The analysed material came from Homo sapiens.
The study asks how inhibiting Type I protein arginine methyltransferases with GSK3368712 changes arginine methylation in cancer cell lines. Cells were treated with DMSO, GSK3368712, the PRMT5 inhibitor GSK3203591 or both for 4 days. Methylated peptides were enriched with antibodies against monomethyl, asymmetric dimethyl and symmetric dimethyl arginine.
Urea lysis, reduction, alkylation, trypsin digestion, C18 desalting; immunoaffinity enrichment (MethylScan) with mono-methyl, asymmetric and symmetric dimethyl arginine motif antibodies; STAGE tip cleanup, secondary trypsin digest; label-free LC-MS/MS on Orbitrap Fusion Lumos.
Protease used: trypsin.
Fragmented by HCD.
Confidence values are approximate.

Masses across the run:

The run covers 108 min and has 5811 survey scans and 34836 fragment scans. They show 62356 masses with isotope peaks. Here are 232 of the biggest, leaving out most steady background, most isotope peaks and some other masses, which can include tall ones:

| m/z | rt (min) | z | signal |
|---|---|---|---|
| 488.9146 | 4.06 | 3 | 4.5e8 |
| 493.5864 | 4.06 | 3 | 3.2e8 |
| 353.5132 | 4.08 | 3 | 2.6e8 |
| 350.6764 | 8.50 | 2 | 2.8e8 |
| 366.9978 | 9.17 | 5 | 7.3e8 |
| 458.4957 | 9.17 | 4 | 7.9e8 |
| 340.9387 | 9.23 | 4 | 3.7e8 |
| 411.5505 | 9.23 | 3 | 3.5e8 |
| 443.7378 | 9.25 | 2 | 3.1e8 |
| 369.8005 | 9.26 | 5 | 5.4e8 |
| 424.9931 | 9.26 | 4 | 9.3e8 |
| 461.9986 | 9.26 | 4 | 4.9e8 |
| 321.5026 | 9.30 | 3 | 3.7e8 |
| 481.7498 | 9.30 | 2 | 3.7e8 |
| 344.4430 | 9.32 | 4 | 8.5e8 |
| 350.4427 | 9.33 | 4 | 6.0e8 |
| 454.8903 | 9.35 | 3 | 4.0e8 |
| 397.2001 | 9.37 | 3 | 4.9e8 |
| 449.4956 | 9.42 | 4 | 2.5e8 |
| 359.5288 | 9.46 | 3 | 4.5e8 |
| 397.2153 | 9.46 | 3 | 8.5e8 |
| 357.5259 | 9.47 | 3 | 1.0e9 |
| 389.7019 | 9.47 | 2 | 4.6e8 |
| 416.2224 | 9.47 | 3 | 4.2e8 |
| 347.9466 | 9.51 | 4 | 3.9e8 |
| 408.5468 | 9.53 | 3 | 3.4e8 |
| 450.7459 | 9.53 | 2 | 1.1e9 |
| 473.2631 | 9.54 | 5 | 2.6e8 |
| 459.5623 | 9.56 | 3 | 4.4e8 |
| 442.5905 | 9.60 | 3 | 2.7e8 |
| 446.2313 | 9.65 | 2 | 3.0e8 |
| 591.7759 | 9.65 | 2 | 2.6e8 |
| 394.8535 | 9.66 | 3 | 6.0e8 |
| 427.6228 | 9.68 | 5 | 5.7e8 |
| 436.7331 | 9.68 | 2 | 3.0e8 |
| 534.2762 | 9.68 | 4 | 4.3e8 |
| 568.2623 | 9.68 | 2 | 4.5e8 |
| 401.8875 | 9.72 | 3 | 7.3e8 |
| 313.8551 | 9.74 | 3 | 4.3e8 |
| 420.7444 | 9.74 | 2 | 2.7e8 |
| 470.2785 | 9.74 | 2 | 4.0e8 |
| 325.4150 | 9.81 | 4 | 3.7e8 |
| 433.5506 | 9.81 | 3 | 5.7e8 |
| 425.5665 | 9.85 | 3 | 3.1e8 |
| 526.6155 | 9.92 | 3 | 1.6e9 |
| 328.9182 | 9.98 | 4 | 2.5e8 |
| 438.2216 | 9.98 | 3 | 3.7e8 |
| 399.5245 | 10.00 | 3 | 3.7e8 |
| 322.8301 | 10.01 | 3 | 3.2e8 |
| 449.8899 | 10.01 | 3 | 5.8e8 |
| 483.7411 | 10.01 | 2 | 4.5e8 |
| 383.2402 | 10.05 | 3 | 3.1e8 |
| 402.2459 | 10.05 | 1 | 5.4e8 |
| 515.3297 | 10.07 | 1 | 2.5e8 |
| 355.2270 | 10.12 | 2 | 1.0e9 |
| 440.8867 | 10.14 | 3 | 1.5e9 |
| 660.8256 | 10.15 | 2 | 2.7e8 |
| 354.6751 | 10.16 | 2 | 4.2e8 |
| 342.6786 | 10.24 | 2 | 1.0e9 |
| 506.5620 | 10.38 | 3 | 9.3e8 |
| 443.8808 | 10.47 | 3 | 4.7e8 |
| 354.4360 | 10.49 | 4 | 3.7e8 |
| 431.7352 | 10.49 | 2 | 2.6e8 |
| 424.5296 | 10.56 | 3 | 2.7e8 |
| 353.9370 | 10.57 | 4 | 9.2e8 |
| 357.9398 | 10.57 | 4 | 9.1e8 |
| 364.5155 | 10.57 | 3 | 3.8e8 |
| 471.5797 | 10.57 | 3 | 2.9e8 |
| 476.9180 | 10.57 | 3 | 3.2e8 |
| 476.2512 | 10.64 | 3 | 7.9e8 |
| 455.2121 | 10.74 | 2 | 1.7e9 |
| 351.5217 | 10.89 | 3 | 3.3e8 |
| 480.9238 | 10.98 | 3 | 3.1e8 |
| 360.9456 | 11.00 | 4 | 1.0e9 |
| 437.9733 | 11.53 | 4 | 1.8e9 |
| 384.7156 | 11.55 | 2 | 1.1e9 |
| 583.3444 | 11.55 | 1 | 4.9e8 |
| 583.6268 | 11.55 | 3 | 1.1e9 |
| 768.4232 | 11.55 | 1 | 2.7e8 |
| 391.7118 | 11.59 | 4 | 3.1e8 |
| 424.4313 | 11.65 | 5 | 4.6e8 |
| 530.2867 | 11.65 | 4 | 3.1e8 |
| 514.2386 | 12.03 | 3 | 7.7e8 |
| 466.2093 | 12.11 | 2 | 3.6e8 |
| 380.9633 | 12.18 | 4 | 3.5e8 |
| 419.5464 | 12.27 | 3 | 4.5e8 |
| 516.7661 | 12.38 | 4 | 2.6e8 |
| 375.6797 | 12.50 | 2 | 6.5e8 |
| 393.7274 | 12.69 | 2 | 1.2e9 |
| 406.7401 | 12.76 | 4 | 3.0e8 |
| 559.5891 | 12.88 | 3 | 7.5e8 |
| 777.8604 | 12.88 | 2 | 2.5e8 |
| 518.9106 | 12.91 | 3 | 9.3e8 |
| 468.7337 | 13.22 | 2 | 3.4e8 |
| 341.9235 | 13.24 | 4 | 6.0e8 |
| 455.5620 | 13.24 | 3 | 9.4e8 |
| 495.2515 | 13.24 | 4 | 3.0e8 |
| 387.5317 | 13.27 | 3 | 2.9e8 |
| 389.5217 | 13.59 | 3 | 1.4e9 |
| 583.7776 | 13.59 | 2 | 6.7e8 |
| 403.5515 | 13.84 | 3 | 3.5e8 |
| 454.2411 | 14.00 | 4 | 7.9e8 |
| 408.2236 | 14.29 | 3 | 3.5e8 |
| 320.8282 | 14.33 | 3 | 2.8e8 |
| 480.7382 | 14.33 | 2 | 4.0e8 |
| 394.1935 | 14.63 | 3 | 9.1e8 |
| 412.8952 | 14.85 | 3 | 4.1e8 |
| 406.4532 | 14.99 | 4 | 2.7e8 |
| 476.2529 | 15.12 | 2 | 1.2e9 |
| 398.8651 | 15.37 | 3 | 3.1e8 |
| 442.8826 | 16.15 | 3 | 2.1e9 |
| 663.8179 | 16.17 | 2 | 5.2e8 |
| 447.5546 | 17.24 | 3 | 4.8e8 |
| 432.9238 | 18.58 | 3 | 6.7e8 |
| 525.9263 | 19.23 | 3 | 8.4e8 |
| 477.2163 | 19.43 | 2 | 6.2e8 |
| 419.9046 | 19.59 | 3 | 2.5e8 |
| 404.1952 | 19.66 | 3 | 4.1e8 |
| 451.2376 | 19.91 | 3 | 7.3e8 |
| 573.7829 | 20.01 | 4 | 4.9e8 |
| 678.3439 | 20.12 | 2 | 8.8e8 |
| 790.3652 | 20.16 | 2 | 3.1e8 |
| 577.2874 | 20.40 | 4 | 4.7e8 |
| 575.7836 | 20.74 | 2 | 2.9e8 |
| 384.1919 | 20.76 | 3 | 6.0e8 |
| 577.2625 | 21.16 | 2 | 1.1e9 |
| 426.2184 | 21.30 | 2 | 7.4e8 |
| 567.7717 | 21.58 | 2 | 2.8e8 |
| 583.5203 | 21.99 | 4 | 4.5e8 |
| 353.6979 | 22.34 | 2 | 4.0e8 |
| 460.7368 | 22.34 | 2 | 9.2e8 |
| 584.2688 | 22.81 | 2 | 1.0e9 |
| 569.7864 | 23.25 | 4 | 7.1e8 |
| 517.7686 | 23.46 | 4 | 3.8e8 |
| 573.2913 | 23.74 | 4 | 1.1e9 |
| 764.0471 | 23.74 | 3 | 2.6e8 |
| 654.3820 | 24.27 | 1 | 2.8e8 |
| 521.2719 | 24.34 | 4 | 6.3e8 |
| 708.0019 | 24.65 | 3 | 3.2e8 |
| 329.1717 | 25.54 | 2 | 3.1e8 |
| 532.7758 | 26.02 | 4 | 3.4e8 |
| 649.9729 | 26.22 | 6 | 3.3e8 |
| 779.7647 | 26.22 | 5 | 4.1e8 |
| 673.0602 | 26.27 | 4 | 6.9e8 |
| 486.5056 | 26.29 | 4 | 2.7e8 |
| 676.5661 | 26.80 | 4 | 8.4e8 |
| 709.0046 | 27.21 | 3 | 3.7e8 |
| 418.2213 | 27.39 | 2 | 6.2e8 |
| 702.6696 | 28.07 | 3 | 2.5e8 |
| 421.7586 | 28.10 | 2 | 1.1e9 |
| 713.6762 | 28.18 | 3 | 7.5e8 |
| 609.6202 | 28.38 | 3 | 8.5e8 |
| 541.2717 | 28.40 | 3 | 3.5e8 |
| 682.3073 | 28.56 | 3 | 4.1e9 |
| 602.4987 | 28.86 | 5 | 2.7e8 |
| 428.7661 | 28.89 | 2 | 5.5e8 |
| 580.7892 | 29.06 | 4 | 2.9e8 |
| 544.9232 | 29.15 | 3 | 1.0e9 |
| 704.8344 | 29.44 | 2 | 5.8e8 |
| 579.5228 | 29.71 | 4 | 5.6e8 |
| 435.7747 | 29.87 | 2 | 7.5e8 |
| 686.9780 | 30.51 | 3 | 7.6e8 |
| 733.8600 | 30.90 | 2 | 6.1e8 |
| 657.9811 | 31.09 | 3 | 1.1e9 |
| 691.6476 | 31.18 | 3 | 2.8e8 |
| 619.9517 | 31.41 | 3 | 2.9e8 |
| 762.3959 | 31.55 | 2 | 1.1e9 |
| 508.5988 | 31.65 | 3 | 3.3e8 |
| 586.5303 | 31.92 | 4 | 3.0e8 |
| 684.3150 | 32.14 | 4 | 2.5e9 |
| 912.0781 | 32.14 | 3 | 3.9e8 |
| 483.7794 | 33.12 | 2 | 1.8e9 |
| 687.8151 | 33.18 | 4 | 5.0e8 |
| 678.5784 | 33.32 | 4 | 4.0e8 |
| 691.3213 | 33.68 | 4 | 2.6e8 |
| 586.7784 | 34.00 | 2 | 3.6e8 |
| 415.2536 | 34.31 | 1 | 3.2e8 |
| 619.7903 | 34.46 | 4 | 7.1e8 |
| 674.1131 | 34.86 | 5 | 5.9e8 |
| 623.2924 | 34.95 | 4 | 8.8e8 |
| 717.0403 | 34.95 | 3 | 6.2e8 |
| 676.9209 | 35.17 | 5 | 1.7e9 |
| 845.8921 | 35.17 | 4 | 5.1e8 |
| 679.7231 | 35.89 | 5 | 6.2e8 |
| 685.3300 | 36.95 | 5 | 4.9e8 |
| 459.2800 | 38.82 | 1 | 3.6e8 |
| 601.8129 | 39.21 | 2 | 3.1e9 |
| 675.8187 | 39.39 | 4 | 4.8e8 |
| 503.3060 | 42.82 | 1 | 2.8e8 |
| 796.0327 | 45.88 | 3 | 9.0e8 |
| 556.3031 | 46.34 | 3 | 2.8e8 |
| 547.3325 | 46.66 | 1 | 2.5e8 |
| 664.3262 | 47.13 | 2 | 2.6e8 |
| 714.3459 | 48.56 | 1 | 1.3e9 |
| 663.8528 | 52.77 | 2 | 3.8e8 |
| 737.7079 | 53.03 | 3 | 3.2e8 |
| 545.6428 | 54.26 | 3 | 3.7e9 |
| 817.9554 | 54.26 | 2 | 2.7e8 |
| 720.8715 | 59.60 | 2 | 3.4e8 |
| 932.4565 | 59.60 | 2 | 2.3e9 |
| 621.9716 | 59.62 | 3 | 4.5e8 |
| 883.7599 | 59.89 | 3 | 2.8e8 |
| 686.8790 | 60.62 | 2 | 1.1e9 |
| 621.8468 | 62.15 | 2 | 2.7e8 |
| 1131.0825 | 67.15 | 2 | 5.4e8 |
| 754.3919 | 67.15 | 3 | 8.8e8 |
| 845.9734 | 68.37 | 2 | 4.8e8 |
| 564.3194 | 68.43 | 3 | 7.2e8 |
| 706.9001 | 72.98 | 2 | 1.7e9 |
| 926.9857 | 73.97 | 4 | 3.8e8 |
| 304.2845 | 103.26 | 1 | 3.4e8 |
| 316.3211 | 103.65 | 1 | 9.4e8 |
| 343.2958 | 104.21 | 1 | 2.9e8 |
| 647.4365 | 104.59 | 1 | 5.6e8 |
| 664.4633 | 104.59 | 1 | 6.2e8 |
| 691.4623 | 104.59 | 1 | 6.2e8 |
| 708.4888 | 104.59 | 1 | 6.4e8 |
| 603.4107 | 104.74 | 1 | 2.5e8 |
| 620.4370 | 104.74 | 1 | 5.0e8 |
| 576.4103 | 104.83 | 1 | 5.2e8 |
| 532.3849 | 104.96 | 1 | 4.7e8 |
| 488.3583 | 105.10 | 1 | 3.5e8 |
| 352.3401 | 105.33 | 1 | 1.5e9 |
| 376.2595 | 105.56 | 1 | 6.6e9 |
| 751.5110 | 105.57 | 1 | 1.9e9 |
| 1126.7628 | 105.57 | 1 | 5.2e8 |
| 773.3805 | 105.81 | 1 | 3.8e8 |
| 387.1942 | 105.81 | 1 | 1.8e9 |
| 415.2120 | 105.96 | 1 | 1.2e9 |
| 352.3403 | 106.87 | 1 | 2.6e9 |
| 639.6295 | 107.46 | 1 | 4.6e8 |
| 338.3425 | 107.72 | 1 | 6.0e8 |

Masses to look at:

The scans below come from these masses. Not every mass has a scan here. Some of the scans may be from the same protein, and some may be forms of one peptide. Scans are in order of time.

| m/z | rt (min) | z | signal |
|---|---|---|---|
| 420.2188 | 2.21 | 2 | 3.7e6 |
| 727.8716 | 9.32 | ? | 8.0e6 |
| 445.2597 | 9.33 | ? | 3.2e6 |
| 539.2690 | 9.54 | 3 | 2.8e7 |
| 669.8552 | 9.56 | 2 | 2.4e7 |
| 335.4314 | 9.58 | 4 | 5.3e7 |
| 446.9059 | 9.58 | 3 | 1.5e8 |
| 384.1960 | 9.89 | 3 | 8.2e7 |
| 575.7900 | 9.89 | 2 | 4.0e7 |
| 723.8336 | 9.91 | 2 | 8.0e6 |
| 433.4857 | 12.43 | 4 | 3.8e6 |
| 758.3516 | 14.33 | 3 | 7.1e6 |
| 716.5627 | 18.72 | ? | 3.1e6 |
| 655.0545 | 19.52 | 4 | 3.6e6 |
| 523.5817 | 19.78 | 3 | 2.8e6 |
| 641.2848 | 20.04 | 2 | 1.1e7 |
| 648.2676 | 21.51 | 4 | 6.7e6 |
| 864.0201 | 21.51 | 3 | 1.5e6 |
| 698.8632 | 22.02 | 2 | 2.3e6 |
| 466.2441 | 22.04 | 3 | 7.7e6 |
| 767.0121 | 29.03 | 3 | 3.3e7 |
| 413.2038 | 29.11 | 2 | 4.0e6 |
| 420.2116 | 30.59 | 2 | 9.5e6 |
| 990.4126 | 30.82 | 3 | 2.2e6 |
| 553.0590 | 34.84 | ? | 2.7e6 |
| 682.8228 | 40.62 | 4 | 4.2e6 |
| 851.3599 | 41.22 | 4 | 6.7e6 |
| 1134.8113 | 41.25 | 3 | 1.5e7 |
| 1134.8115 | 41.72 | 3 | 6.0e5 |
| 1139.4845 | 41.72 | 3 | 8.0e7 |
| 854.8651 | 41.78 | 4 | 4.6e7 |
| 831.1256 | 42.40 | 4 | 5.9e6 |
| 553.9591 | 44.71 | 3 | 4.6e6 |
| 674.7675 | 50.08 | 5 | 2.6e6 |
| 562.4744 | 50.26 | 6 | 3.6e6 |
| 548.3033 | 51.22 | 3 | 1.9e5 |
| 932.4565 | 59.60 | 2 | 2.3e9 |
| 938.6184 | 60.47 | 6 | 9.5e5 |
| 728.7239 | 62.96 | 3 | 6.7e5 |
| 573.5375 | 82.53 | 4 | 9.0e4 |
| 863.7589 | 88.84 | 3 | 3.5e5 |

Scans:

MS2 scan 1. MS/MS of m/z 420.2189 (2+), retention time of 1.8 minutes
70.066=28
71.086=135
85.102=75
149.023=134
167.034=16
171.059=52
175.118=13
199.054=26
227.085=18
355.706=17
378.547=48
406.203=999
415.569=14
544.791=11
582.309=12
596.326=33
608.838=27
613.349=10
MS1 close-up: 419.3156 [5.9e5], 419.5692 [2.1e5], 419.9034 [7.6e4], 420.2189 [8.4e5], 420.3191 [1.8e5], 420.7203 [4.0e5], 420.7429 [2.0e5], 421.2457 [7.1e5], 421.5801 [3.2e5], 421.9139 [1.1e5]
Interpretation: none found

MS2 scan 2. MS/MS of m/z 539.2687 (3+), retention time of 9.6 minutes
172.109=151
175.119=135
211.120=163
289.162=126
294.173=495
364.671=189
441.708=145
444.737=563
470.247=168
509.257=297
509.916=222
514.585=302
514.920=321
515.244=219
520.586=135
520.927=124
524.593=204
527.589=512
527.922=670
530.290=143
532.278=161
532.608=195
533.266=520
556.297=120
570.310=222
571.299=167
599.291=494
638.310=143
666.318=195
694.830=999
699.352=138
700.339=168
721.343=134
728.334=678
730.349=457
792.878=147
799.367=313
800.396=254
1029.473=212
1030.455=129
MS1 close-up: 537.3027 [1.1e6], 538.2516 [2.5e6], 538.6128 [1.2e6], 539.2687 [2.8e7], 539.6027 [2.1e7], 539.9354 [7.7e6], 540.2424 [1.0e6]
Interpretation: GR[+14.0157]GGGAEEATEAGR[+14.0157]GGR 0.90
From: Gamma-taxilin (TXLNG, Q9NUQ3)
Annotation: 175.119 y1; 211.120 b2-NH3; 289.162 y3; 294.173 y6 2+; 364.671 b8 2+; 441.708 b10-H2O 2+; 444.737 y9 2+; 470.247 b6; 509.257 y10 2+; 533.266 prec-H2O 3+; 570.310 y6-NH3; 571.299 a7; 599.291 b7; 666.318 y14 2+; 694.830 y15 2+; 699.352 y7-NH3; 700.339 a8; 721.343 b16 2+; 728.334 b8; 799.367 b9; 800.396 y8-NH3

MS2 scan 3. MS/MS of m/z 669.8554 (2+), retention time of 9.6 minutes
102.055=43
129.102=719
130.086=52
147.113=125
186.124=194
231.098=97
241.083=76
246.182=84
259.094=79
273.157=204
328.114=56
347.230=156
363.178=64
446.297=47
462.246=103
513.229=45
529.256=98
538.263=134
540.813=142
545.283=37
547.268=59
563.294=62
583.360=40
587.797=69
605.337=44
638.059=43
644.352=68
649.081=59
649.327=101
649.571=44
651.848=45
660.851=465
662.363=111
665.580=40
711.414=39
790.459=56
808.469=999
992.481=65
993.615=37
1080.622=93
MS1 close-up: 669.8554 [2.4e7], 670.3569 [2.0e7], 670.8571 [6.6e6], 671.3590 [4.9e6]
Interpretation: EESGKPGAHVTVK 0.99
From: Heterogeneous nuclear ribonucleoproteins A2/B1 (HNRNPA2B1, P22626)
Annotation: 102.055 a1; 129.102 y1-H2O; 130.086 y1-NH3; 147.113 y1; 186.124 internal-GK; 231.098 a2; 241.083 b2-H2O; 246.182 y2; 259.094 b2; 273.157 internal-SGK; 328.114 b3-H2O; 347.230 y3; 363.178 internal-PGAH; 446.297 y4; 462.246 internal-PGAHV; 513.229 b5-H2O; 538.263 b11-H2O 2+; 540.813 y11 2+; 547.268 b11 2+; 563.294 internal-PGAHVT; 583.360 y5; 587.797 b12-H2O 2+; 605.337 y12 2+; 660.851 prec-H2O 2+; 711.414 y7; 790.459 y8-H2O; 808.469 y8; 992.481 b10; 1080.622 y11

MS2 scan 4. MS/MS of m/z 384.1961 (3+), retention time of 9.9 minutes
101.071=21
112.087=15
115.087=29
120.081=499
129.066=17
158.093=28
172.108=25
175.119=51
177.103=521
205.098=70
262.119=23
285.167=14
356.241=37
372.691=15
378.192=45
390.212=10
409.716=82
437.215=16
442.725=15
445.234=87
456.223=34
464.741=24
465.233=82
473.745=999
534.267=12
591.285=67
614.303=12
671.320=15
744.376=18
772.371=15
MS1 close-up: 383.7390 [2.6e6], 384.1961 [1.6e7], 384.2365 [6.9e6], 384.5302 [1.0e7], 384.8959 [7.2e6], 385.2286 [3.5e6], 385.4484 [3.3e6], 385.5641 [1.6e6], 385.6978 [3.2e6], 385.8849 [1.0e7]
Interpretation: GFGAGR[+14.0157]GGSGGTR 0.99
From: RNA binding motif protein, X-linked-like-1 (RBMXL1, Q96E39)
Annotation: 101.071 internal-GA-CO; 112.087 imm. R-NH3; 120.081 imm. F; 129.066 internal-GA; 158.093 y1-NH3; 175.119 y1; 177.103 a2; 205.098 b2; 262.119 b3; 285.167 internal-GR[+14.0157]G; 372.691 y8-NH3 2+; 378.192 prec-H2O 3+; 390.212 y4; 409.716 y9 2+; 445.234 y10 2+; 464.741 y11-H2O 2+; 465.233 y11-NH3 2+; 473.745 y11 2+; 534.267 y6; 591.285 y7; 744.376 y8-NH3

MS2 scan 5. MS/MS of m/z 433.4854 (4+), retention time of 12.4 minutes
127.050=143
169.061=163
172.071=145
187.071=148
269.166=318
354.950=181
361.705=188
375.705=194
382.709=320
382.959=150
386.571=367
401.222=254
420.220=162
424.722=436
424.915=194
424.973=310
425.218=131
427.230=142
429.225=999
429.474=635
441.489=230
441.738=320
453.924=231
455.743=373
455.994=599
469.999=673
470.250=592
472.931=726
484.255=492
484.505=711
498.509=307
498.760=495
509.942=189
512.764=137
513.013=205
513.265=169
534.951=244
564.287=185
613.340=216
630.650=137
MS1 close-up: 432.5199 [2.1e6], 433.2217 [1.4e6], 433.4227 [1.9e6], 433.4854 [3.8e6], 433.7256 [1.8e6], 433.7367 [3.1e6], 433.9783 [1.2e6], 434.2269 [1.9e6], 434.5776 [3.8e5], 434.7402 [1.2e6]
Interpretation: no confident match

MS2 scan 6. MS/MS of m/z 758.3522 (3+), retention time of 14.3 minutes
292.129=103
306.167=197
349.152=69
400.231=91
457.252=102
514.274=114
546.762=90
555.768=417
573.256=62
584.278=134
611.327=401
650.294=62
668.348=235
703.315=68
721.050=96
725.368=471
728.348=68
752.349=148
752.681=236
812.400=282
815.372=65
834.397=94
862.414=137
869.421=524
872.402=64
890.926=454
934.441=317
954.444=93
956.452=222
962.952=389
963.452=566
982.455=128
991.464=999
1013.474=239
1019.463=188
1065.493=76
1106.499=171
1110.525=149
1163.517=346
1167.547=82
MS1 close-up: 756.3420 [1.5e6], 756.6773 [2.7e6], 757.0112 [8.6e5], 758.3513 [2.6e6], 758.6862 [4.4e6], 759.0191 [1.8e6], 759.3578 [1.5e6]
Interpretation: SGFGGSGGGR[+14.0157]GGASGPGSGSGGPGGPAGR 0.99
From: CCR4-NOT transcription complex subunit 11 (CNOT11, Q9UKZ1)
Annotation: 292.129 b3; 306.167 y7 2+; 349.152 b4; 400.231 y4; 457.252 y5; 514.274 y6; 546.762 y14-H2O 2+; 555.768 y14 2+; 573.256 b15-H2O 2+; 584.278 y15 2+; 611.327 y7; 650.294 b17-H2O 2+; 668.348 y8; 725.368 y9; 752.349 prec-H2O 3+; 752.681 prec-NH3 3+; 812.400 y10; 862.414 y22 2+; 869.421 y11; 890.926 y23 2+; 934.441 y24 2+; 954.444 y25-NH3 2+; 956.452 y12; 962.952 y25 2+; 963.452 y25 2+ iso1; 982.455 y26-H2O 2+; 991.464 y26 2+; 1013.474 y13; 1019.463 b13; 1106.499 b14; 1110.525 y14; 1163.517 b15; 1167.547 y15

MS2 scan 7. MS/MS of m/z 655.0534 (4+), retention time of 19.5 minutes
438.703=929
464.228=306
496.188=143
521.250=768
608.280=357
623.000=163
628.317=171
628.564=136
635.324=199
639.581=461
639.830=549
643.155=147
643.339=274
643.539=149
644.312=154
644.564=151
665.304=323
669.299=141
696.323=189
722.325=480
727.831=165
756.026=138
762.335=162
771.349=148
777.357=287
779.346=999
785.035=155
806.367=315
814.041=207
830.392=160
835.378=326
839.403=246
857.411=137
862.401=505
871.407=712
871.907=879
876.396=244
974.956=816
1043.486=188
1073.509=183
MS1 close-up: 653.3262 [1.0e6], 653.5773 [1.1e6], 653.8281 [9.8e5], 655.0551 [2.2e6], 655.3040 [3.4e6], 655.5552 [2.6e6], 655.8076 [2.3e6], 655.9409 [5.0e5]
Interpretation: ISSPM[+15.9949]HPSAGGQR[+14.0157]GGFGSPGGGSGGMSR[+14.0157] 0.30 / none of these 0.70
From: Transcription elongation factor SPT5 (SUPT5H, O00267), if the peptide is right
Annotation: 438.703 y10 2+; 464.228 y4; 521.250 y5; 608.280 y6; 665.304 y7; 669.299 b6; 722.325 y8; 777.357 y25 3+; 779.346 y9; 806.367 y26 3+; 835.378 y27 3+; 862.401 b18-H2O 2+; 871.407 b18 2+; 871.907 b18 2+ iso1; 876.396 y10; 974.956 y22 2+; 1043.486 y23 2+

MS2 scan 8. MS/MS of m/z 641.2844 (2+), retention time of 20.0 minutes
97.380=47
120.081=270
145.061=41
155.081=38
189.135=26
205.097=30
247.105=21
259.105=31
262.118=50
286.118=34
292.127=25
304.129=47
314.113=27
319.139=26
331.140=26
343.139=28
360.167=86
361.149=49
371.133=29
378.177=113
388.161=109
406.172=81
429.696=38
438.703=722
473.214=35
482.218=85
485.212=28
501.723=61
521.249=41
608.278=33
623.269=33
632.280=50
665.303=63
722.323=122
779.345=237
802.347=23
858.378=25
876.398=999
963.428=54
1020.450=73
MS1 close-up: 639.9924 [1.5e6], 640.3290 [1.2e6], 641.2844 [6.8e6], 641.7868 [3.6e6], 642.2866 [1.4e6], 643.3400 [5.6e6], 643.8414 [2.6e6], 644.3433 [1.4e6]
Interpretation: GGFGSPGGGSGGMSR[+14.0157] 0.99
From: Transcription elongation factor SPT5 (SUPT5H, O00267)
Annotation: 120.081 imm. F; 145.061 internal-GS; 155.081 internal-PG; 189.135 y1; 205.097 internal-GF; 259.105 internal-GGGS; 262.118 b3; 292.127 internal-FGS; 319.139 b4; 378.177 a5; 388.161 b5-H2O; 406.172 b5; 429.696 y10-H2O 2+; 438.703 y10 2+; 473.214 y11-H2O 2+; 482.218 y11 2+; 485.212 b6-H2O; 501.723 y12-H2O 2+; 521.249 y5; 608.278 y6; 632.280 prec-H2O 2+; 665.303 y7; 722.323 y8; 779.345 y9; 876.398 y10; 963.428 y11; 1020.450 y12

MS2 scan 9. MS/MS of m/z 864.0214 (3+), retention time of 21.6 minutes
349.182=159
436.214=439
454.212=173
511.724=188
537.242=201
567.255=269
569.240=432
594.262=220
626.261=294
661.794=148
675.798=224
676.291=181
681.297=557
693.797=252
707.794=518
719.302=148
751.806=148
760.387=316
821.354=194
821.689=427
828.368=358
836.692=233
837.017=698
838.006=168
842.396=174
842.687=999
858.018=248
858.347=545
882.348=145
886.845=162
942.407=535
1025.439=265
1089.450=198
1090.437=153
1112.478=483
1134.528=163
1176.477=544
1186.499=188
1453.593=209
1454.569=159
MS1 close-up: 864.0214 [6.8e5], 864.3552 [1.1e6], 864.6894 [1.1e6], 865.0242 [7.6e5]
Interpretation: GPPSR[+14.0157]GGHM[+15.9949]DDGGYSM[+15.9949]NFNMSSSR 0.99
From: RNA-binding motif protein, X chromosome (RBMX, P38159) (or a close relative)
Annotation: 349.182 y3; 436.214 y4; 454.212 b9 2+; 511.724 b10 2+; 567.255 y5; 569.240 b11 2+; 626.261 b13 2+; 681.297 y6; 707.794 b14 2+; 760.387 b8; 828.368 y7; 842.687 prec-CH4SO 3+; 858.018 prec-H2O 3+; 858.347 prec-NH3 3+; 942.407 y8; 1025.439 y9-CH4SO; 1089.450 y9; 1112.478 y10-CH4SO; 1176.477 y10; 1453.593 y13

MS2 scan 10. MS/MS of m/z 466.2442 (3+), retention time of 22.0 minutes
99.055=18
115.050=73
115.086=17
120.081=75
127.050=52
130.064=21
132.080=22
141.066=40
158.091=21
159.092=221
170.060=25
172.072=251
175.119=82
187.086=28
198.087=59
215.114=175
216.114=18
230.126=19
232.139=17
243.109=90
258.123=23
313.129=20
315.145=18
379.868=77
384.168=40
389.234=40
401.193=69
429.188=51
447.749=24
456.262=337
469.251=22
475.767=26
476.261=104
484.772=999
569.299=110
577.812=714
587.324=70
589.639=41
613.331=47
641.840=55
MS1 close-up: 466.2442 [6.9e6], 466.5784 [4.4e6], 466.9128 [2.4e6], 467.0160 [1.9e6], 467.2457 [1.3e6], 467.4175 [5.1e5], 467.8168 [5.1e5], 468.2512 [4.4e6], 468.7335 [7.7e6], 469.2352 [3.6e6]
Interpretation: GGGAWGPGR[+14.0157]GGAGGLR 0.90
From: Protein FAM117A (FAM117A, Q9C073)
Annotation: 115.050 b2; 158.091 y1-NH3; 159.092 imm. W; 172.072 b3; 175.119 y1; 215.114 a4; 230.126 internal-AW-CO; 243.109 b4; 258.123 internal-AW; 315.145 internal-GAW; 401.193 a5; 429.188 b5; 447.749 y10-NH3 2+; 456.262 y10 2+; 476.261 y11-NH3 2+; 484.772 y11 2+; 569.299 y12-NH3 2+; 577.812 y12 2+; 587.324 y7; 613.331 y13 2+; 641.840 y14 2+

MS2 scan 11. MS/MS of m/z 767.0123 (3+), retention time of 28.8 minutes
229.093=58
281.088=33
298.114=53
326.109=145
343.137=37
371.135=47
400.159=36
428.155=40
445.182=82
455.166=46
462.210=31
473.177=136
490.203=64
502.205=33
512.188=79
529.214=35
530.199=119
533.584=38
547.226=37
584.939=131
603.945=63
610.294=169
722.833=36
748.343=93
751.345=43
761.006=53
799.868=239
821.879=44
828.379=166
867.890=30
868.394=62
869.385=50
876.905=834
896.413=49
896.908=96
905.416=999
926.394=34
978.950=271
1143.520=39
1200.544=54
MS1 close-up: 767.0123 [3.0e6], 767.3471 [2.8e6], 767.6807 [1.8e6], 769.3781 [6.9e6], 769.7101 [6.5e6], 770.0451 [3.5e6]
Interpretation: GGGGNFGPGPGSNFR[+14.0157]GGSDGYGSGR[+14.0157] 0.35 / none of these 0.65
From: Heterogeneous nuclear ribonucleoproteins A2/B1 (HNRNPA2B1, P22626), if the peptide is right
Annotation: 229.093 b4; 326.109 b5-NH3; 343.137 b5; 462.210 a6; 473.177 b6-NH3; 490.203 b6; 529.214 b7-H2O; 530.199 b7-NH3; 547.226 b7; 610.294 y6; 722.833 y14 2+; 751.345 y15 2+; 761.006 prec-H2O 3+; 799.868 y16 2+; 828.379 y17 2+; 868.394 y18-NH3 2+; 876.905 y18 2+; 896.413 y19-H2O 2+; 896.908 y19-NH3 2+; 905.416 y19 2+; 926.394 y10; 978.950 y20 2+

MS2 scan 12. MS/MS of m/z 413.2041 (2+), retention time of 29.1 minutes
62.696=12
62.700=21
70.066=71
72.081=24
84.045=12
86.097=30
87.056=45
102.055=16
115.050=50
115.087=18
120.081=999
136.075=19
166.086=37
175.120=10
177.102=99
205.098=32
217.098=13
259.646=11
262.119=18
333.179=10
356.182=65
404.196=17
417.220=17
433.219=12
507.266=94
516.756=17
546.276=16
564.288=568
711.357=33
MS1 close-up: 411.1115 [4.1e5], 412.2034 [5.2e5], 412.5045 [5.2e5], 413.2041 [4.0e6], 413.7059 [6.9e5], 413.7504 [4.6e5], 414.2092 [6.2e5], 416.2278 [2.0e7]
Interpretation: NFGM[+15.9949]GKR 0.90
From: Cytochrome P450 2C8 (CYP2C8, P10632) (or a close relative)
Annotation: 87.056 a1; 120.081 imm. F; 175.120 y1; 177.102 internal-FG-CO; 205.098 internal-FG; 262.119 b2; 356.182 y6 2+; 404.196 prec-H2O 2+; 507.266 y4; 564.288 y5; 711.357 y6

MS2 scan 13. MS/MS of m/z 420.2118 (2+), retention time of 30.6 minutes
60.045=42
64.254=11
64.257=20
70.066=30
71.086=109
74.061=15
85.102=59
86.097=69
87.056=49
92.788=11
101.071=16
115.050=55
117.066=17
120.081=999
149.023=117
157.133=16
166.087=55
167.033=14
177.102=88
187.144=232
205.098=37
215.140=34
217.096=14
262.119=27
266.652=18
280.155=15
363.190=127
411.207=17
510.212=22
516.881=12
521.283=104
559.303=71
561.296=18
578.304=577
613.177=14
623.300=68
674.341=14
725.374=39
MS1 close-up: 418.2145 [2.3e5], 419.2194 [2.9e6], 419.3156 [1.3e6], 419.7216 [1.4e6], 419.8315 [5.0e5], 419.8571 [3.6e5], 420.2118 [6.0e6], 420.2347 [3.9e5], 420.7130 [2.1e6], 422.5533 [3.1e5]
Interpretation: NFGM[+15.9949]GK[+14.0157]R 0.40 / NFGM[+15.9949]GKR[+14.0157] 0.30 / none of these 0.30
From: Cytochrome P450 2C8 (CYP2C8, P10632) (or a close relative), if the peptide is right
Annotation for the leading candidate: 87.056 a1; 120.081 imm. F; 177.102 internal-FG-CO; 205.098 internal-FG; 262.119 b2; 363.190 y6 2+; 411.207 prec-H2O 2+; 521.283 y4; 578.304 y5; 725.374 y6

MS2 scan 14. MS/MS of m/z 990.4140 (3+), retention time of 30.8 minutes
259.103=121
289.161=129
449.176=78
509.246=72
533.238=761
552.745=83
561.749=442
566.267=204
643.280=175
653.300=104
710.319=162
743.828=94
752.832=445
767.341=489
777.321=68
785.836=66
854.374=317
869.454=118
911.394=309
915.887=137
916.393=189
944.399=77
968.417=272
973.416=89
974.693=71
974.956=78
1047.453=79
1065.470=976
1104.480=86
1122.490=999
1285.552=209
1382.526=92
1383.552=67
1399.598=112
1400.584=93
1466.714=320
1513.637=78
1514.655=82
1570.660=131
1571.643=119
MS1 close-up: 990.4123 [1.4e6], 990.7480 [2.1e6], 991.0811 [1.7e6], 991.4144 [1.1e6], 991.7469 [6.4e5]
Interpretation: SGNFGGSR[+0.9840]NM[+15.9949]GGPYGGGNYGPGGSGGSGGYGGR 0.90
From: Heterogeneous nuclear ribonucleoproteins A2/B1 (HNRNPA2B1, P22626)
Annotation: 259.103 b3; 289.161 y3; 509.246 y5; 533.238 y13 2+; 552.745 y14-H2O 2+; 561.749 y14 2+; 566.267 y6; 643.280 y15 2+; 653.300 y7; 710.319 y8; 767.341 y9; 854.374 y10; 911.394 y11; 915.887 y21 2+; 916.393 y21 2+ iso1; 944.399 y22 2+; 968.417 y12; 1047.453 y13-H2O; 1065.470 y13; 1104.480 y14-H2O; 1122.490 y14; 1285.552 y15; 1399.598 y16

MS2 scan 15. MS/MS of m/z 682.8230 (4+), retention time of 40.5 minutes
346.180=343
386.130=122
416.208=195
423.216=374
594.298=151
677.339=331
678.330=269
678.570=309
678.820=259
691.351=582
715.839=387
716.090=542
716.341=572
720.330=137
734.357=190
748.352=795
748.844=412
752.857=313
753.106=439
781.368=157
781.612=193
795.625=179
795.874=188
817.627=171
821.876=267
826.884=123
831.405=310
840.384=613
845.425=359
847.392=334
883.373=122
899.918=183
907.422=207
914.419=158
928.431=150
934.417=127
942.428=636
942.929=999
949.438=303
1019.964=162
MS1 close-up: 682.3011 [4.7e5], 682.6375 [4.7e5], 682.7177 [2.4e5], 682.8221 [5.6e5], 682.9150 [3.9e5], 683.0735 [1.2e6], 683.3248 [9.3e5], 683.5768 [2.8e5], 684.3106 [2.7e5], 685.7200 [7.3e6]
Interpretation: SGR[+28.0313]GGNFGFGDSR[+28.0313]GGGGNFGPGPGSNFR 0.30 / none of these 0.70
From: Heterogeneous nuclear ribonucleoproteins A2/B1 (HNRNPA2B1, P22626), if the peptide is right
Annotation: 416.208 y8 2+; 677.339 y6; 678.570 prec-NH3 4+; 678.820 prec-NH3 4+ iso1; 716.341 y7-H2O; 734.357 y7; 752.857 b16-H2O 2+; 781.368 b17-H2O 2+; 831.405 y8; 847.392 b18 2+; 949.438 b20 2+

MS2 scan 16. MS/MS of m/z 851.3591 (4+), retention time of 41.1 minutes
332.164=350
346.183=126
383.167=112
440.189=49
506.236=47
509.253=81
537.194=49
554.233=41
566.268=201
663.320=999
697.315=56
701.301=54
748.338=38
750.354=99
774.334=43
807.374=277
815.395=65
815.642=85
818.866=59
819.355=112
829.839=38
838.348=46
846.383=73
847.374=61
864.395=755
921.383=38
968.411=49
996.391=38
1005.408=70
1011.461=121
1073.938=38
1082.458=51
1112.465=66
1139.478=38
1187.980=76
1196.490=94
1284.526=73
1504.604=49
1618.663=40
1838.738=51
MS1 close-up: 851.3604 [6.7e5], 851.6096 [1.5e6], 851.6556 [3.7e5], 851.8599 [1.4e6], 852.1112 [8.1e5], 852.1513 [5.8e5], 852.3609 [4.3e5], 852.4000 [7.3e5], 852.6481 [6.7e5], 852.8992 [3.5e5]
Interpretation: GGSDGYGSGR[+14.0157]GFGDGYNGYGGGPGGGNFGGSPGYGGGR 0.90
From: Heterogeneous nuclear ribonucleoproteins A2/B1 (HNRNPA2B1, P22626)
Annotation: 332.164 y7 2+; 346.183 y4; 383.167 internal-PGGGN; 506.236 y11 2+; 537.194 b6; 566.268 y6; 663.320 y7; 697.315 y16 2+; 750.354 y8; 774.334 y19-NH3 2+; 807.374 y9; 838.348 b18 2+; 846.383 y10-H2O; 847.374 y10-NH3; 864.395 y10; 996.391 b22-H2O 2+; 1005.408 b22 2+; 1011.461 y11; 1073.938 b24-NH3 2+; 1112.465 b12; 1187.980 b27-NH3 2+; 1196.490 b27 2+; 1284.526 b14; 1504.604 b16; 1618.663 b17; 1838.738 b19

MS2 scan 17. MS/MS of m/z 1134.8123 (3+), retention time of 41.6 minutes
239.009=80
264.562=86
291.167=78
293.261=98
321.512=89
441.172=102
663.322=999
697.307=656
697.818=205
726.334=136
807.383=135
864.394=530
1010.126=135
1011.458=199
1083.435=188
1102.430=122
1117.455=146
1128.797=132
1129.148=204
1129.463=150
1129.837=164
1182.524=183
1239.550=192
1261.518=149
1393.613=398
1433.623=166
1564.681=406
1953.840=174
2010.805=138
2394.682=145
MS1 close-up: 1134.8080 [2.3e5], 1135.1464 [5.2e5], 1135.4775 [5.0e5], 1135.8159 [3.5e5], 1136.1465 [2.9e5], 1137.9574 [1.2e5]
Same neutral mass as scan 16, in a different charge state and at about the same time. Recurring here: that scan's y7, y9, y10, y11 and y16 2+.
Interpretation: GGSDGYGSGR[+14.0157]GFGDGYNGYGGGPGGGNFGGSPGYGGGR 0.90
From: Heterogeneous nuclear ribonucleoproteins A2/B1 (HNRNPA2B1, P22626)
Annotation: 663.322 y7; 697.307 y16 2+; 807.383 y9; 864.394 y10; 1011.458 y11; 1102.430 b25-NH3 2+; 1117.455 y25 2+; 1128.797 prec-H2O 3+; 1129.148 prec-NH3 3+; 1182.524 y13; 1239.550 y14; 1261.518 b28-NH3 2+; 1393.613 y16; 1433.623 y32 2+; 1564.681 y19

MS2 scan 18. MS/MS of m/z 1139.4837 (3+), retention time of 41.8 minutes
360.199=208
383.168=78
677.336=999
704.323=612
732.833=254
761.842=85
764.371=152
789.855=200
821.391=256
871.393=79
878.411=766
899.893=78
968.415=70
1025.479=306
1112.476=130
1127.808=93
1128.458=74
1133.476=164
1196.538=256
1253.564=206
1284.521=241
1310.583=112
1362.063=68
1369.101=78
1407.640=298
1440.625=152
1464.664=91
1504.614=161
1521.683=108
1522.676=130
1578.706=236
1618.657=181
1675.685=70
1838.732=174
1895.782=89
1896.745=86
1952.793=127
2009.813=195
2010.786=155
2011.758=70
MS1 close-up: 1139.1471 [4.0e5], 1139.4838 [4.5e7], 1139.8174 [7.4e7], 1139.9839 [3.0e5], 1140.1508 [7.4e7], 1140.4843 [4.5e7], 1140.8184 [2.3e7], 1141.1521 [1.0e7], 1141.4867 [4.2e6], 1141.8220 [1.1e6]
Compared with scan 17, the neutral mass is about 14.01 Da heavier. Shifted by that mass: scan 17's y7 to 677.336, y9 to 821.391, y10 to 878.411, y11 to 1025.479, y13 to 1196.538.
Interpretation: GGSDGYGSGR[+14.0157]GFGDGYNGYGGGPGGGNFGGSPGYGGGR[+14.0157] 0.80 / none of these 0.20
From: Heterogeneous nuclear ribonucleoproteins A2/B1 (HNRNPA2B1, P22626), if the peptide is right
Annotation: 360.199 y4; 383.168 internal-PGGGN; 677.336 y7; 704.323 y16 2+; 732.833 y17 2+; 764.371 y8; 789.855 y19 2+; 821.391 y9; 871.393 y20 2+; 878.411 y10; 899.893 y21 2+; 1025.479 y11; 1112.476 b12; 1133.476 prec-H2O 3+; 1196.538 y13; 1253.564 y14; 1284.521 b14; 1310.583 y15; 1407.640 y16; 1440.625 y32 2+; 1464.664 y17; 1504.614 b16; 1521.683 y18; 1522.676 y18 iso1; 1578.706 y19; 1618.657 b17; 1675.685 b18; 1838.732 b19; 1952.793 b21; 2009.813 b22

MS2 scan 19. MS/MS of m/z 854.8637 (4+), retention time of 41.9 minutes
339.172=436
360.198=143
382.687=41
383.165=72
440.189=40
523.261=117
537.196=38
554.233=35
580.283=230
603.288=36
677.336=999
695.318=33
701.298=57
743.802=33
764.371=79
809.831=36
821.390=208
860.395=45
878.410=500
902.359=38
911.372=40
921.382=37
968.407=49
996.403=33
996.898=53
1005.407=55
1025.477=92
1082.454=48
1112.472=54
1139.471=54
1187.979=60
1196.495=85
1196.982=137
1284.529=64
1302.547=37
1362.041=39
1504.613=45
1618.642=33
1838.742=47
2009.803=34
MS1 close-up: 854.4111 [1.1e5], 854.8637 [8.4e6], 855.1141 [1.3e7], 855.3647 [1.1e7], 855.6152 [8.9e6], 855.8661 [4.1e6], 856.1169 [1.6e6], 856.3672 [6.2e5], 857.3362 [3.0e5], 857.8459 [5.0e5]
Interpretation: GGSDGYGSGR[+14.0157]GFGDGYNGYGGGPGGGNFGGSPGYGGGR[+14.0157] 0.35 / none of these 0.65
From: Heterogeneous nuclear ribonucleoproteins A2/B1 (HNRNPA2B1, P22626), if the peptide is right
Annotation: 339.172 y7 2+; 360.198 y4; 382.687 y8 2+; 383.165 internal-PGGGN; 523.261 y5; 537.196 b6; 580.283 y6; 677.336 y7; 695.318 y16-H2O 2+; 743.802 b16-H2O 2+; 764.371 y8; 809.831 b17 2+; 821.390 y9; 860.395 y10-H2O; 878.410 y10; 911.372 b19-NH3 2+; 996.403 b22-H2O 2+; 996.898 b22-NH3 2+; 1005.407 b22 2+; 1025.477 y11; 1082.454 b24 2+; 1112.472 b12; 1139.471 b26 2+; 1187.979 b27-NH3 2+; 1196.495 b27 2+; 1284.529 b14; 1362.041 b31-NH3 2+; 1504.613 b16; 1618.642 b17; 1838.742 b19; 2009.803 b22

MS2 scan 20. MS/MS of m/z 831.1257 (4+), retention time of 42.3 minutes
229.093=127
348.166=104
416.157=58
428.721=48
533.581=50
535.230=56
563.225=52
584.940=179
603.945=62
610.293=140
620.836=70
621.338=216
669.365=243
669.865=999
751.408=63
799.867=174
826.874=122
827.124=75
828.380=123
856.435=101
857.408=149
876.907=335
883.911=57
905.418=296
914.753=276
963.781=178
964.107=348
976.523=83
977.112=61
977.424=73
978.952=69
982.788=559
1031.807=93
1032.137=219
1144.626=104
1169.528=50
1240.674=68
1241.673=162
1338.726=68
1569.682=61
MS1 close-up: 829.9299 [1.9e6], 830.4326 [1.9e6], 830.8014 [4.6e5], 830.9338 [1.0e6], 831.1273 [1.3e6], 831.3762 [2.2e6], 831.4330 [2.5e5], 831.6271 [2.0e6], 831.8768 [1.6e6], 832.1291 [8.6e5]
Interpretation: GGNFGFGDSR[+28.0313]GGGGNFGPGPGSNFR[+28.0313]GGSDGYGSGR 0.35 / none of these 0.65
From: Heterogeneous nuclear ribonucleoproteins A2/B1 (HNRNPA2B1, P22626), if the peptide is right
Annotation: 229.093 b3; 416.157 b5-NH3; 533.581 y16 3+; 563.225 b6-NH3; 584.940 y18 3+; 603.945 y19 3+; 799.867 y16 2+; 826.874 prec-NH3 4+; 827.124 prec-NH3 4+ iso1; 828.380 y17 2+; 857.408 y27 3+; 876.907 y18 2+; 905.418 y19 2+; 914.753 y29 3+; 963.781 y30 3+; 964.107 y30 3+ iso1; 978.952 y20 2+; 1031.807 y32 3+; 1032.137 y32 3+ iso1; 1569.682 b17

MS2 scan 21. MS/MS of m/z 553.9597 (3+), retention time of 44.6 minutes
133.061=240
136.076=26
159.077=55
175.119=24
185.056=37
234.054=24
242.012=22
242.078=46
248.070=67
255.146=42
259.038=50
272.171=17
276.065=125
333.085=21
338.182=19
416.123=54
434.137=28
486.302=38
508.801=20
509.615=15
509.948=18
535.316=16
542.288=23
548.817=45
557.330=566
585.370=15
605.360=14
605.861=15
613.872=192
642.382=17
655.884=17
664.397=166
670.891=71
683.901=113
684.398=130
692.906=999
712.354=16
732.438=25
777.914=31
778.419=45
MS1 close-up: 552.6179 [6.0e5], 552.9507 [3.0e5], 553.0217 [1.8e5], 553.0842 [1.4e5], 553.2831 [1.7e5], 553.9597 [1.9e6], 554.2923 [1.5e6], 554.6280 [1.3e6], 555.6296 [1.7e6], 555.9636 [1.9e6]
Interpretation: DC[+57.0215]GTLPNR[+14.0157]FVITPR 0.99
From: Nuclear envelope pore membrane protein POM 121 (POM121, Q96HA1)
Annotation: 159.077 internal-GT; 175.119 y1; 248.070 a2; 255.146 y2-NH3; 272.171 y2; 276.065 b2; 333.085 b3; 416.123 b4-H2O; 434.137 b4; 486.302 y4; 508.801 y8 2+; 548.817 y9-NH3 2+; 557.330 y9 2+; 585.370 y5; 605.360 y10-NH3 2+; 605.861 y10-NH3 2+ iso1; 613.872 y10 2+; 655.884 y11-NH3 2+; 664.397 y11 2+; 683.901 y12-H2O 2+; 684.398 y12-NH3 2+; 692.906 y12 2+; 732.438 y6

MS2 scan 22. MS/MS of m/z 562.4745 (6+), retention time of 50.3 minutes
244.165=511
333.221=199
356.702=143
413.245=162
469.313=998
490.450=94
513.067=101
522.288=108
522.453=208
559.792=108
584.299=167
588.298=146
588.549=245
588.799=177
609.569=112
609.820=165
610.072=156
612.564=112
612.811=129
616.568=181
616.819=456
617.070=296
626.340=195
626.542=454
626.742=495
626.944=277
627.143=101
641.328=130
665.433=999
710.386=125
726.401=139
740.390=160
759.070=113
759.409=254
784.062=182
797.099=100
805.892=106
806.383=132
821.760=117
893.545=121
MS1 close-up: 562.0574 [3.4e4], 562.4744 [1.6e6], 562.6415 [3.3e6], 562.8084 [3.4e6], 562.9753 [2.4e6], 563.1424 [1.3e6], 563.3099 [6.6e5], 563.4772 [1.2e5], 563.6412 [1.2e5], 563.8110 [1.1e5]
Interpretation: [+42.0106]-SIPETQKGVIFYESHGKLEYKDIPVPKPK 0.60 / none of these 0.40
From: Alcohol dehydrogenase 1 (ADH1, P00330, Saccharomyces cerevisiae), a common contaminant, if the peptide is right
Annotation: 244.165 y2; 333.221 y6 2+; 469.313 y4; 584.299 internal-PETQK; 641.328 internal-PETQKG; 665.433 y6; 759.070 y19 3+; 759.409 y19 3+ iso1; 893.545 y8

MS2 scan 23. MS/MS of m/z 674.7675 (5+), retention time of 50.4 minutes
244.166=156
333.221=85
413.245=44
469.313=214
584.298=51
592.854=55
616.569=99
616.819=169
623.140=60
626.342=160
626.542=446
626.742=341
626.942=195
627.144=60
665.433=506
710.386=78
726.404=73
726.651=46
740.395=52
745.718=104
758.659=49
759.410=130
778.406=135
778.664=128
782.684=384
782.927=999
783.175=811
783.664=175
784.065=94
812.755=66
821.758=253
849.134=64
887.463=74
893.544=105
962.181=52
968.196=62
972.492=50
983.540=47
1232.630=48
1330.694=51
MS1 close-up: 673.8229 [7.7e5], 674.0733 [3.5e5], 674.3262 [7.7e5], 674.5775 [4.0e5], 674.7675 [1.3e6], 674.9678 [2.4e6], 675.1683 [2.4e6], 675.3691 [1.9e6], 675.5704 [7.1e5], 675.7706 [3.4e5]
Interpretation: [+42.0106]-SIPETQKGVIFYESHGKLEYKDIPVPKPK 0.60 / none of these 0.40
From: Alcohol dehydrogenase 1 (ADH1, P00330, Saccharomyces cerevisiae), a common contaminant, if the peptide is right
Annotation: 244.166 y2; 333.221 y6 2+; 469.313 y4; 592.854 y10 2+; 626.342 y27 5+; 626.542 y27 5+ iso1; 626.742 y27 5+ iso2; 626.942 y27 5+ iso3; 665.433 y6; 893.544 y8; 972.492 b17 2+

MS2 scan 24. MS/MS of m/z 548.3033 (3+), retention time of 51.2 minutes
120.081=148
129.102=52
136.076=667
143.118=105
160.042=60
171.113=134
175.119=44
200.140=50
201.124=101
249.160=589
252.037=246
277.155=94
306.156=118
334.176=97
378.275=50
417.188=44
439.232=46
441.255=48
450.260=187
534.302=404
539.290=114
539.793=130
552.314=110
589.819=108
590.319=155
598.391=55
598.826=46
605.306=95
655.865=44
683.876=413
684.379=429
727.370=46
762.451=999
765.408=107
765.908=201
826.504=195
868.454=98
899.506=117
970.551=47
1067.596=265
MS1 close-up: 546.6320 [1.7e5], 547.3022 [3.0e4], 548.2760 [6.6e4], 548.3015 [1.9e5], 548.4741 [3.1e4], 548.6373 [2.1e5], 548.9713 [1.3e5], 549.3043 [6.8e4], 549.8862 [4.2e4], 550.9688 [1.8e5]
Interpretation: LYGLEPAHPLLYSR[+14.0157] 0.99
From: Probable fibrosin-1 (FBRS, Q9HAH7)
Annotation: 136.076 imm. Y; 143.118 internal-GL-CO; 171.113 internal-GL; 249.160 a2; 277.155 b2; 306.156 internal-PAH; 334.176 b3; 439.232 y3; 441.255 y7-H2O 2+; 450.260 y7 2+; 534.302 y9 2+; 552.314 y4; 589.819 y10-H2O 2+; 590.319 y10-NH3 2+; 598.826 y10 2+; 683.876 y12 2+; 684.379 b12 2+; 762.451 y6; 765.408 y13 2+; 899.506 y7; 970.551 y8; 1067.596 y9

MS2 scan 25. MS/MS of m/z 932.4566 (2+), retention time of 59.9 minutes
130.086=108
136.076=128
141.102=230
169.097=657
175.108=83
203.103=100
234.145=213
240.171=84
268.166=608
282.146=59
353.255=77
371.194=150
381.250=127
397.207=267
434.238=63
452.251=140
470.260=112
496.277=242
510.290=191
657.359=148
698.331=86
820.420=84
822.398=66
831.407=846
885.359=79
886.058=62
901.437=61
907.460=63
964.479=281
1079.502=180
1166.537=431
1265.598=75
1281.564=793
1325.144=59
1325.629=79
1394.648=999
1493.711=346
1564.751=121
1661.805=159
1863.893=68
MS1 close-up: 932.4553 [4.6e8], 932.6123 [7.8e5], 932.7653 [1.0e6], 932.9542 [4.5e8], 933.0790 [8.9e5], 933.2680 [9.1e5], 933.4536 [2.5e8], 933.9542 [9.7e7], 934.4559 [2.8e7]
Interpretation: no reliable match

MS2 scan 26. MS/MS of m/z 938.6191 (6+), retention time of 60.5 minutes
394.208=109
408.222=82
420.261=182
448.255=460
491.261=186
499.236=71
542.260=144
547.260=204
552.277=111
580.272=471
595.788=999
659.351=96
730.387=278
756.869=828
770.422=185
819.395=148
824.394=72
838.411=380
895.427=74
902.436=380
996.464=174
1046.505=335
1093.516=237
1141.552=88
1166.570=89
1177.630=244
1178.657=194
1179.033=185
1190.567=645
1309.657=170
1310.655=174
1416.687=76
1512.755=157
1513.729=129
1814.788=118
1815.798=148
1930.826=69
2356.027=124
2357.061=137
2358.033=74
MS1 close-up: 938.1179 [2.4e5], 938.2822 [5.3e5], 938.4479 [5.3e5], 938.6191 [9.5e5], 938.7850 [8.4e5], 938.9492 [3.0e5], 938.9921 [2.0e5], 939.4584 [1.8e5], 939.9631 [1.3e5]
Interpretation: not identified

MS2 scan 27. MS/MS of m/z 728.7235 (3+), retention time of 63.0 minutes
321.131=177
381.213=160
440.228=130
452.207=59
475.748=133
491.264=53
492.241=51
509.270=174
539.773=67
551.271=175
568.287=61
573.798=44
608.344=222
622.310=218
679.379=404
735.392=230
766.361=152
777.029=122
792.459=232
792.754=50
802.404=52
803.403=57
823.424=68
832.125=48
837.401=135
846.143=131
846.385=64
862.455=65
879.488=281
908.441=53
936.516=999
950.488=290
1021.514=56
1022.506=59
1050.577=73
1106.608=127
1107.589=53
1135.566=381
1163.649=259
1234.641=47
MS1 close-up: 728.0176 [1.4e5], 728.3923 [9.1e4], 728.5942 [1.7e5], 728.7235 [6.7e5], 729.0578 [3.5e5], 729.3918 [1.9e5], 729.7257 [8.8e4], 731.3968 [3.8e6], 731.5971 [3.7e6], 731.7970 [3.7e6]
Interpretation: AGHWVAISGAAGGLGSLAVQYAK 0.99
From: Alcohol dehydrogenase 1 (ADH1, P00330, Saccharomyces cerevisiae), a common contaminant
Annotation: 381.213 y3; 440.228 b9 2+; 452.207 b4; 475.748 b10 2+; 491.264 y4-H2O; 492.241 y4-NH3; 509.270 y4; 539.773 b12 2+; 551.271 b5; 568.287 b13 2+; 608.344 y5; 622.310 b6; 679.379 y6; 735.392 b7; 792.459 y7; 862.455 y8-NH3; 879.488 y8; 936.516 y9; 950.488 b10; 1021.514 b11; 1106.608 y11; 1135.566 b13; 1163.649 y12

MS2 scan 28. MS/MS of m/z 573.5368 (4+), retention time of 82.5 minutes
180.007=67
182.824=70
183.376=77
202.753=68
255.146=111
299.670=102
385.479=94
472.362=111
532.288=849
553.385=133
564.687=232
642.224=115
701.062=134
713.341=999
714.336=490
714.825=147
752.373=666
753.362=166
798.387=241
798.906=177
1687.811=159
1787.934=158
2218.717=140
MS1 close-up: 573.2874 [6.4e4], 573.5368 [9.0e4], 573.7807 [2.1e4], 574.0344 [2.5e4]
Interpretation: unknown

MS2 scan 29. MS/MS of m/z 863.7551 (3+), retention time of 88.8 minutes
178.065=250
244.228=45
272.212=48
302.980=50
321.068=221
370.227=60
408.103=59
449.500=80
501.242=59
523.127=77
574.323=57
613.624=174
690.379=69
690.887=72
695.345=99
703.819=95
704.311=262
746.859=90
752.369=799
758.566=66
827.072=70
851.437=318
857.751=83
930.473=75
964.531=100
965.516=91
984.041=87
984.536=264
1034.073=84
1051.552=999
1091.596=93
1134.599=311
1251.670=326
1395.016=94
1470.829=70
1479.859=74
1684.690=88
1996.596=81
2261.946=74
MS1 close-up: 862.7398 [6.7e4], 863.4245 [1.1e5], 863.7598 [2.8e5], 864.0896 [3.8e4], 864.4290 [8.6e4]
Interpretation: C[+57.0215]C[+57.0215]SDVFN[+0.9840]QVVKSISIVGSYVGNR 0.40 / C[+57.0215]C[+57.0215]SDVFNQVVKSISIVGSYVGNR with an M+1 precursor 0.30 / C[+57.0215]C[+57.0215]SDVFNQ[+0.9840]VVKSISIVGSYVGNR 0.25
From: Alcohol dehydrogenase 1 (ADH1, P00330, Saccharomyces cerevisiae), a common contaminant
Annotation for the leading candidate: 321.068 b2; 408.103 b3; 523.127 b4; 690.379 y13 2+; 695.345 y6; 704.311 b12-H2O 2+; 752.369 y7; 851.437 y8; 857.751 prec-H2O 3+; 964.531 y9; 984.536 y18 2+; 1034.073 y19 2+; 1051.552 y10; 1091.596 y20 2+; 1251.670 y12

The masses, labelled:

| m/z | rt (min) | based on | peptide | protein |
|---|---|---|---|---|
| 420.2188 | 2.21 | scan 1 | no label | - |
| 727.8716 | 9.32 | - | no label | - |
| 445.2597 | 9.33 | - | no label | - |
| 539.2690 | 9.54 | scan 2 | GR[+14.0157]GGGAEEATEAGR[+14.0157]GGR | TXLNG |
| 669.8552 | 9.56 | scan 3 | EESGKPGAHVTVK | HNRNPA2B1 |
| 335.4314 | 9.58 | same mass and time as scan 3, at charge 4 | EESGKPGAHVTVK | HNRNPA2B1 |
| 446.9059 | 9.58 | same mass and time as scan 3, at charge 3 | EESGKPGAHVTVK | HNRNPA2B1 |
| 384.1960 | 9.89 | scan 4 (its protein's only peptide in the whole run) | GFGAGR[+14.0157]GGSGGTR | RBMXL1 (rests on one peptide) |
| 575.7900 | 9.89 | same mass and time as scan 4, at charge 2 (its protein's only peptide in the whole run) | GFGAGR[+14.0157]GGSGGTR | RBMXL1 (rests on one peptide) |
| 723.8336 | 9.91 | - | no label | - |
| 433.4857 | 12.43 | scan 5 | no label | - |
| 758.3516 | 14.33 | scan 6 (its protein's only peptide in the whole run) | SGFGGSGGGR[+14.0157]GGASGPGSGSGGPGGPAGR | CNOT11 (rests on one peptide) |
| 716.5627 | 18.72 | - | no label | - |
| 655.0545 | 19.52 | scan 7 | ISSPM[+15.9949]HPSAGGQR[+14.0157]GGFGSPGGGSGGMSR[+14.0157] (only a guess) | SUPT5H, if the peptide is right |
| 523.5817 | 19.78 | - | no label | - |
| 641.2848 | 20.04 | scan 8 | GGFGSPGGGSGGMSR[+14.0157] | SUPT5H |
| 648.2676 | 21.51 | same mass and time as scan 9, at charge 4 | GPPSR[+14.0157]GGHM[+15.9949]DDGGYSM[+15.9949]NFNMSSSR | RBMX (or a close relative) |
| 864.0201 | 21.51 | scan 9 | GPPSR[+14.0157]GGHM[+15.9949]DDGGYSM[+15.9949]NFNMSSSR | RBMX (or a close relative) |
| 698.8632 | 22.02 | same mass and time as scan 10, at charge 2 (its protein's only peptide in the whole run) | GGGAWGPGR[+14.0157]GGAGGLR | FAM117A (rests on one peptide) |
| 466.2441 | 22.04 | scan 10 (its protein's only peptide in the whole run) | GGGAWGPGR[+14.0157]GGAGGLR | FAM117A (rests on one peptide) |
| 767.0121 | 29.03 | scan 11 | GGGGNFGPGPGSNFR[+14.0157]GGSDGYGSGR[+14.0157] (only a guess) | HNRNPA2B1, if the peptide is right |
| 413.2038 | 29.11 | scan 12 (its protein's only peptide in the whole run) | NFGM[+15.9949]GKR | CYP2C8 (or a close relative) (rests on one peptide) |
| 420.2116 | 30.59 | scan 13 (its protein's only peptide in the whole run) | NFGM[+15.9949]GK[+14.0157]R (only a guess) | CYP2C8 (or a close relative), if the peptide is right (rests on one peptide) |
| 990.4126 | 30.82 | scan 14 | SGNFGGSR[+0.9840]NM[+15.9949]GGPYGGGNYGPGGSGGSGGYGGR | HNRNPA2B1 |
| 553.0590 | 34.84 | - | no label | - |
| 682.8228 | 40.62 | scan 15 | SGR[+28.0313]GGNFGFGDSR[+28.0313]GGGGNFGPGPGSNFR (only a guess) | HNRNPA2B1, if the peptide is right |
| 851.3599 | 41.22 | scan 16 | GGSDGYGSGR[+14.0157]GFGDGYNGYGGGPGGGNFGGSPGYGGGR | HNRNPA2B1 |
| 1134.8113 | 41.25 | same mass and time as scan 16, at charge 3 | GGSDGYGSGR[+14.0157]GFGDGYNGYGGGPGGGNFGGSPGYGGGR | HNRNPA2B1 |
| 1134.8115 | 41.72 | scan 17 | GGSDGYGSGR[+14.0157]GFGDGYNGYGGGPGGGNFGGSPGYGGGR | HNRNPA2B1 |
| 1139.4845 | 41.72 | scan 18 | GGSDGYGSGR[+14.0157]GFGDGYNGYGGGPGGGNFGGSPGYGGGR[+14.0157] (uncertain) | HNRNPA2B1, if the peptide is right |
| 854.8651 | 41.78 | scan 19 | GGSDGYGSGR[+14.0157]GFGDGYNGYGGGPGGGNFGGSPGYGGGR[+14.0157] (only a guess) | HNRNPA2B1, if the peptide is right |
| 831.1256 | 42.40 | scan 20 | GGNFGFGDSR[+28.0313]GGGGNFGPGPGSNFR[+28.0313]GGSDGYGSGR (only a guess) | HNRNPA2B1, if the peptide is right |
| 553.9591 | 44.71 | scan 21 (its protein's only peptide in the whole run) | DC[+57.0215]GTLPNR[+14.0157]FVITPR | POM121 (rests on one peptide) |
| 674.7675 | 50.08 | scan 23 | [+42.0106]-SIPETQKGVIFYESHGKLEYKDIPVPKPK (uncertain) | ADH1 of Saccharomyces cerevisiae, a contaminant, if the peptide is right |
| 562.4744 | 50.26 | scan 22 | [+42.0106]-SIPETQKGVIFYESHGKLEYKDIPVPKPK (uncertain) | ADH1 of Saccharomyces cerevisiae, a contaminant, if the peptide is right |
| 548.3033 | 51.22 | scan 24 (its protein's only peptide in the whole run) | LYGLEPAHPLLYSR[+14.0157] | FBRS (rests on one peptide) |
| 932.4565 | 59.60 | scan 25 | no label | - |
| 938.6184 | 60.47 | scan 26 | no label | - |
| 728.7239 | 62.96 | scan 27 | AGHWVAISGAAGGLGSLAVQYAK | ADH1 of Saccharomyces cerevisiae, a contaminant |
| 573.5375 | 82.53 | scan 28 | no label | - |
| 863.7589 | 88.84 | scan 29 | C[+57.0215]C[+57.0215]SDVFN[+0.9840]QVVKSISIVGSYVGNR (modification uncertain) | ADH1 of Saccharomyces cerevisiae, a contaminant |

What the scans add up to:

- Scans 3, 14, 16 and 17: 3 peptides of Heterogeneous nuclear ribonucleoproteins A2/B1 (HNRNPA2B1, P22626). These scans cover residues 100-112, 229-266 and 318-350 of its 353 residues. Scans 11, 15, 18, 19 and 20 may belong here too.
- Scans 27 and 29: 2 peptides of Alcohol dehydrogenase 1 (ADH1, P00330, Saccharomyces cerevisiae), a common contaminant. These scans cover residues 170-192 and 277-299 of its 348 residues. Scans 22 and 23 may belong here too.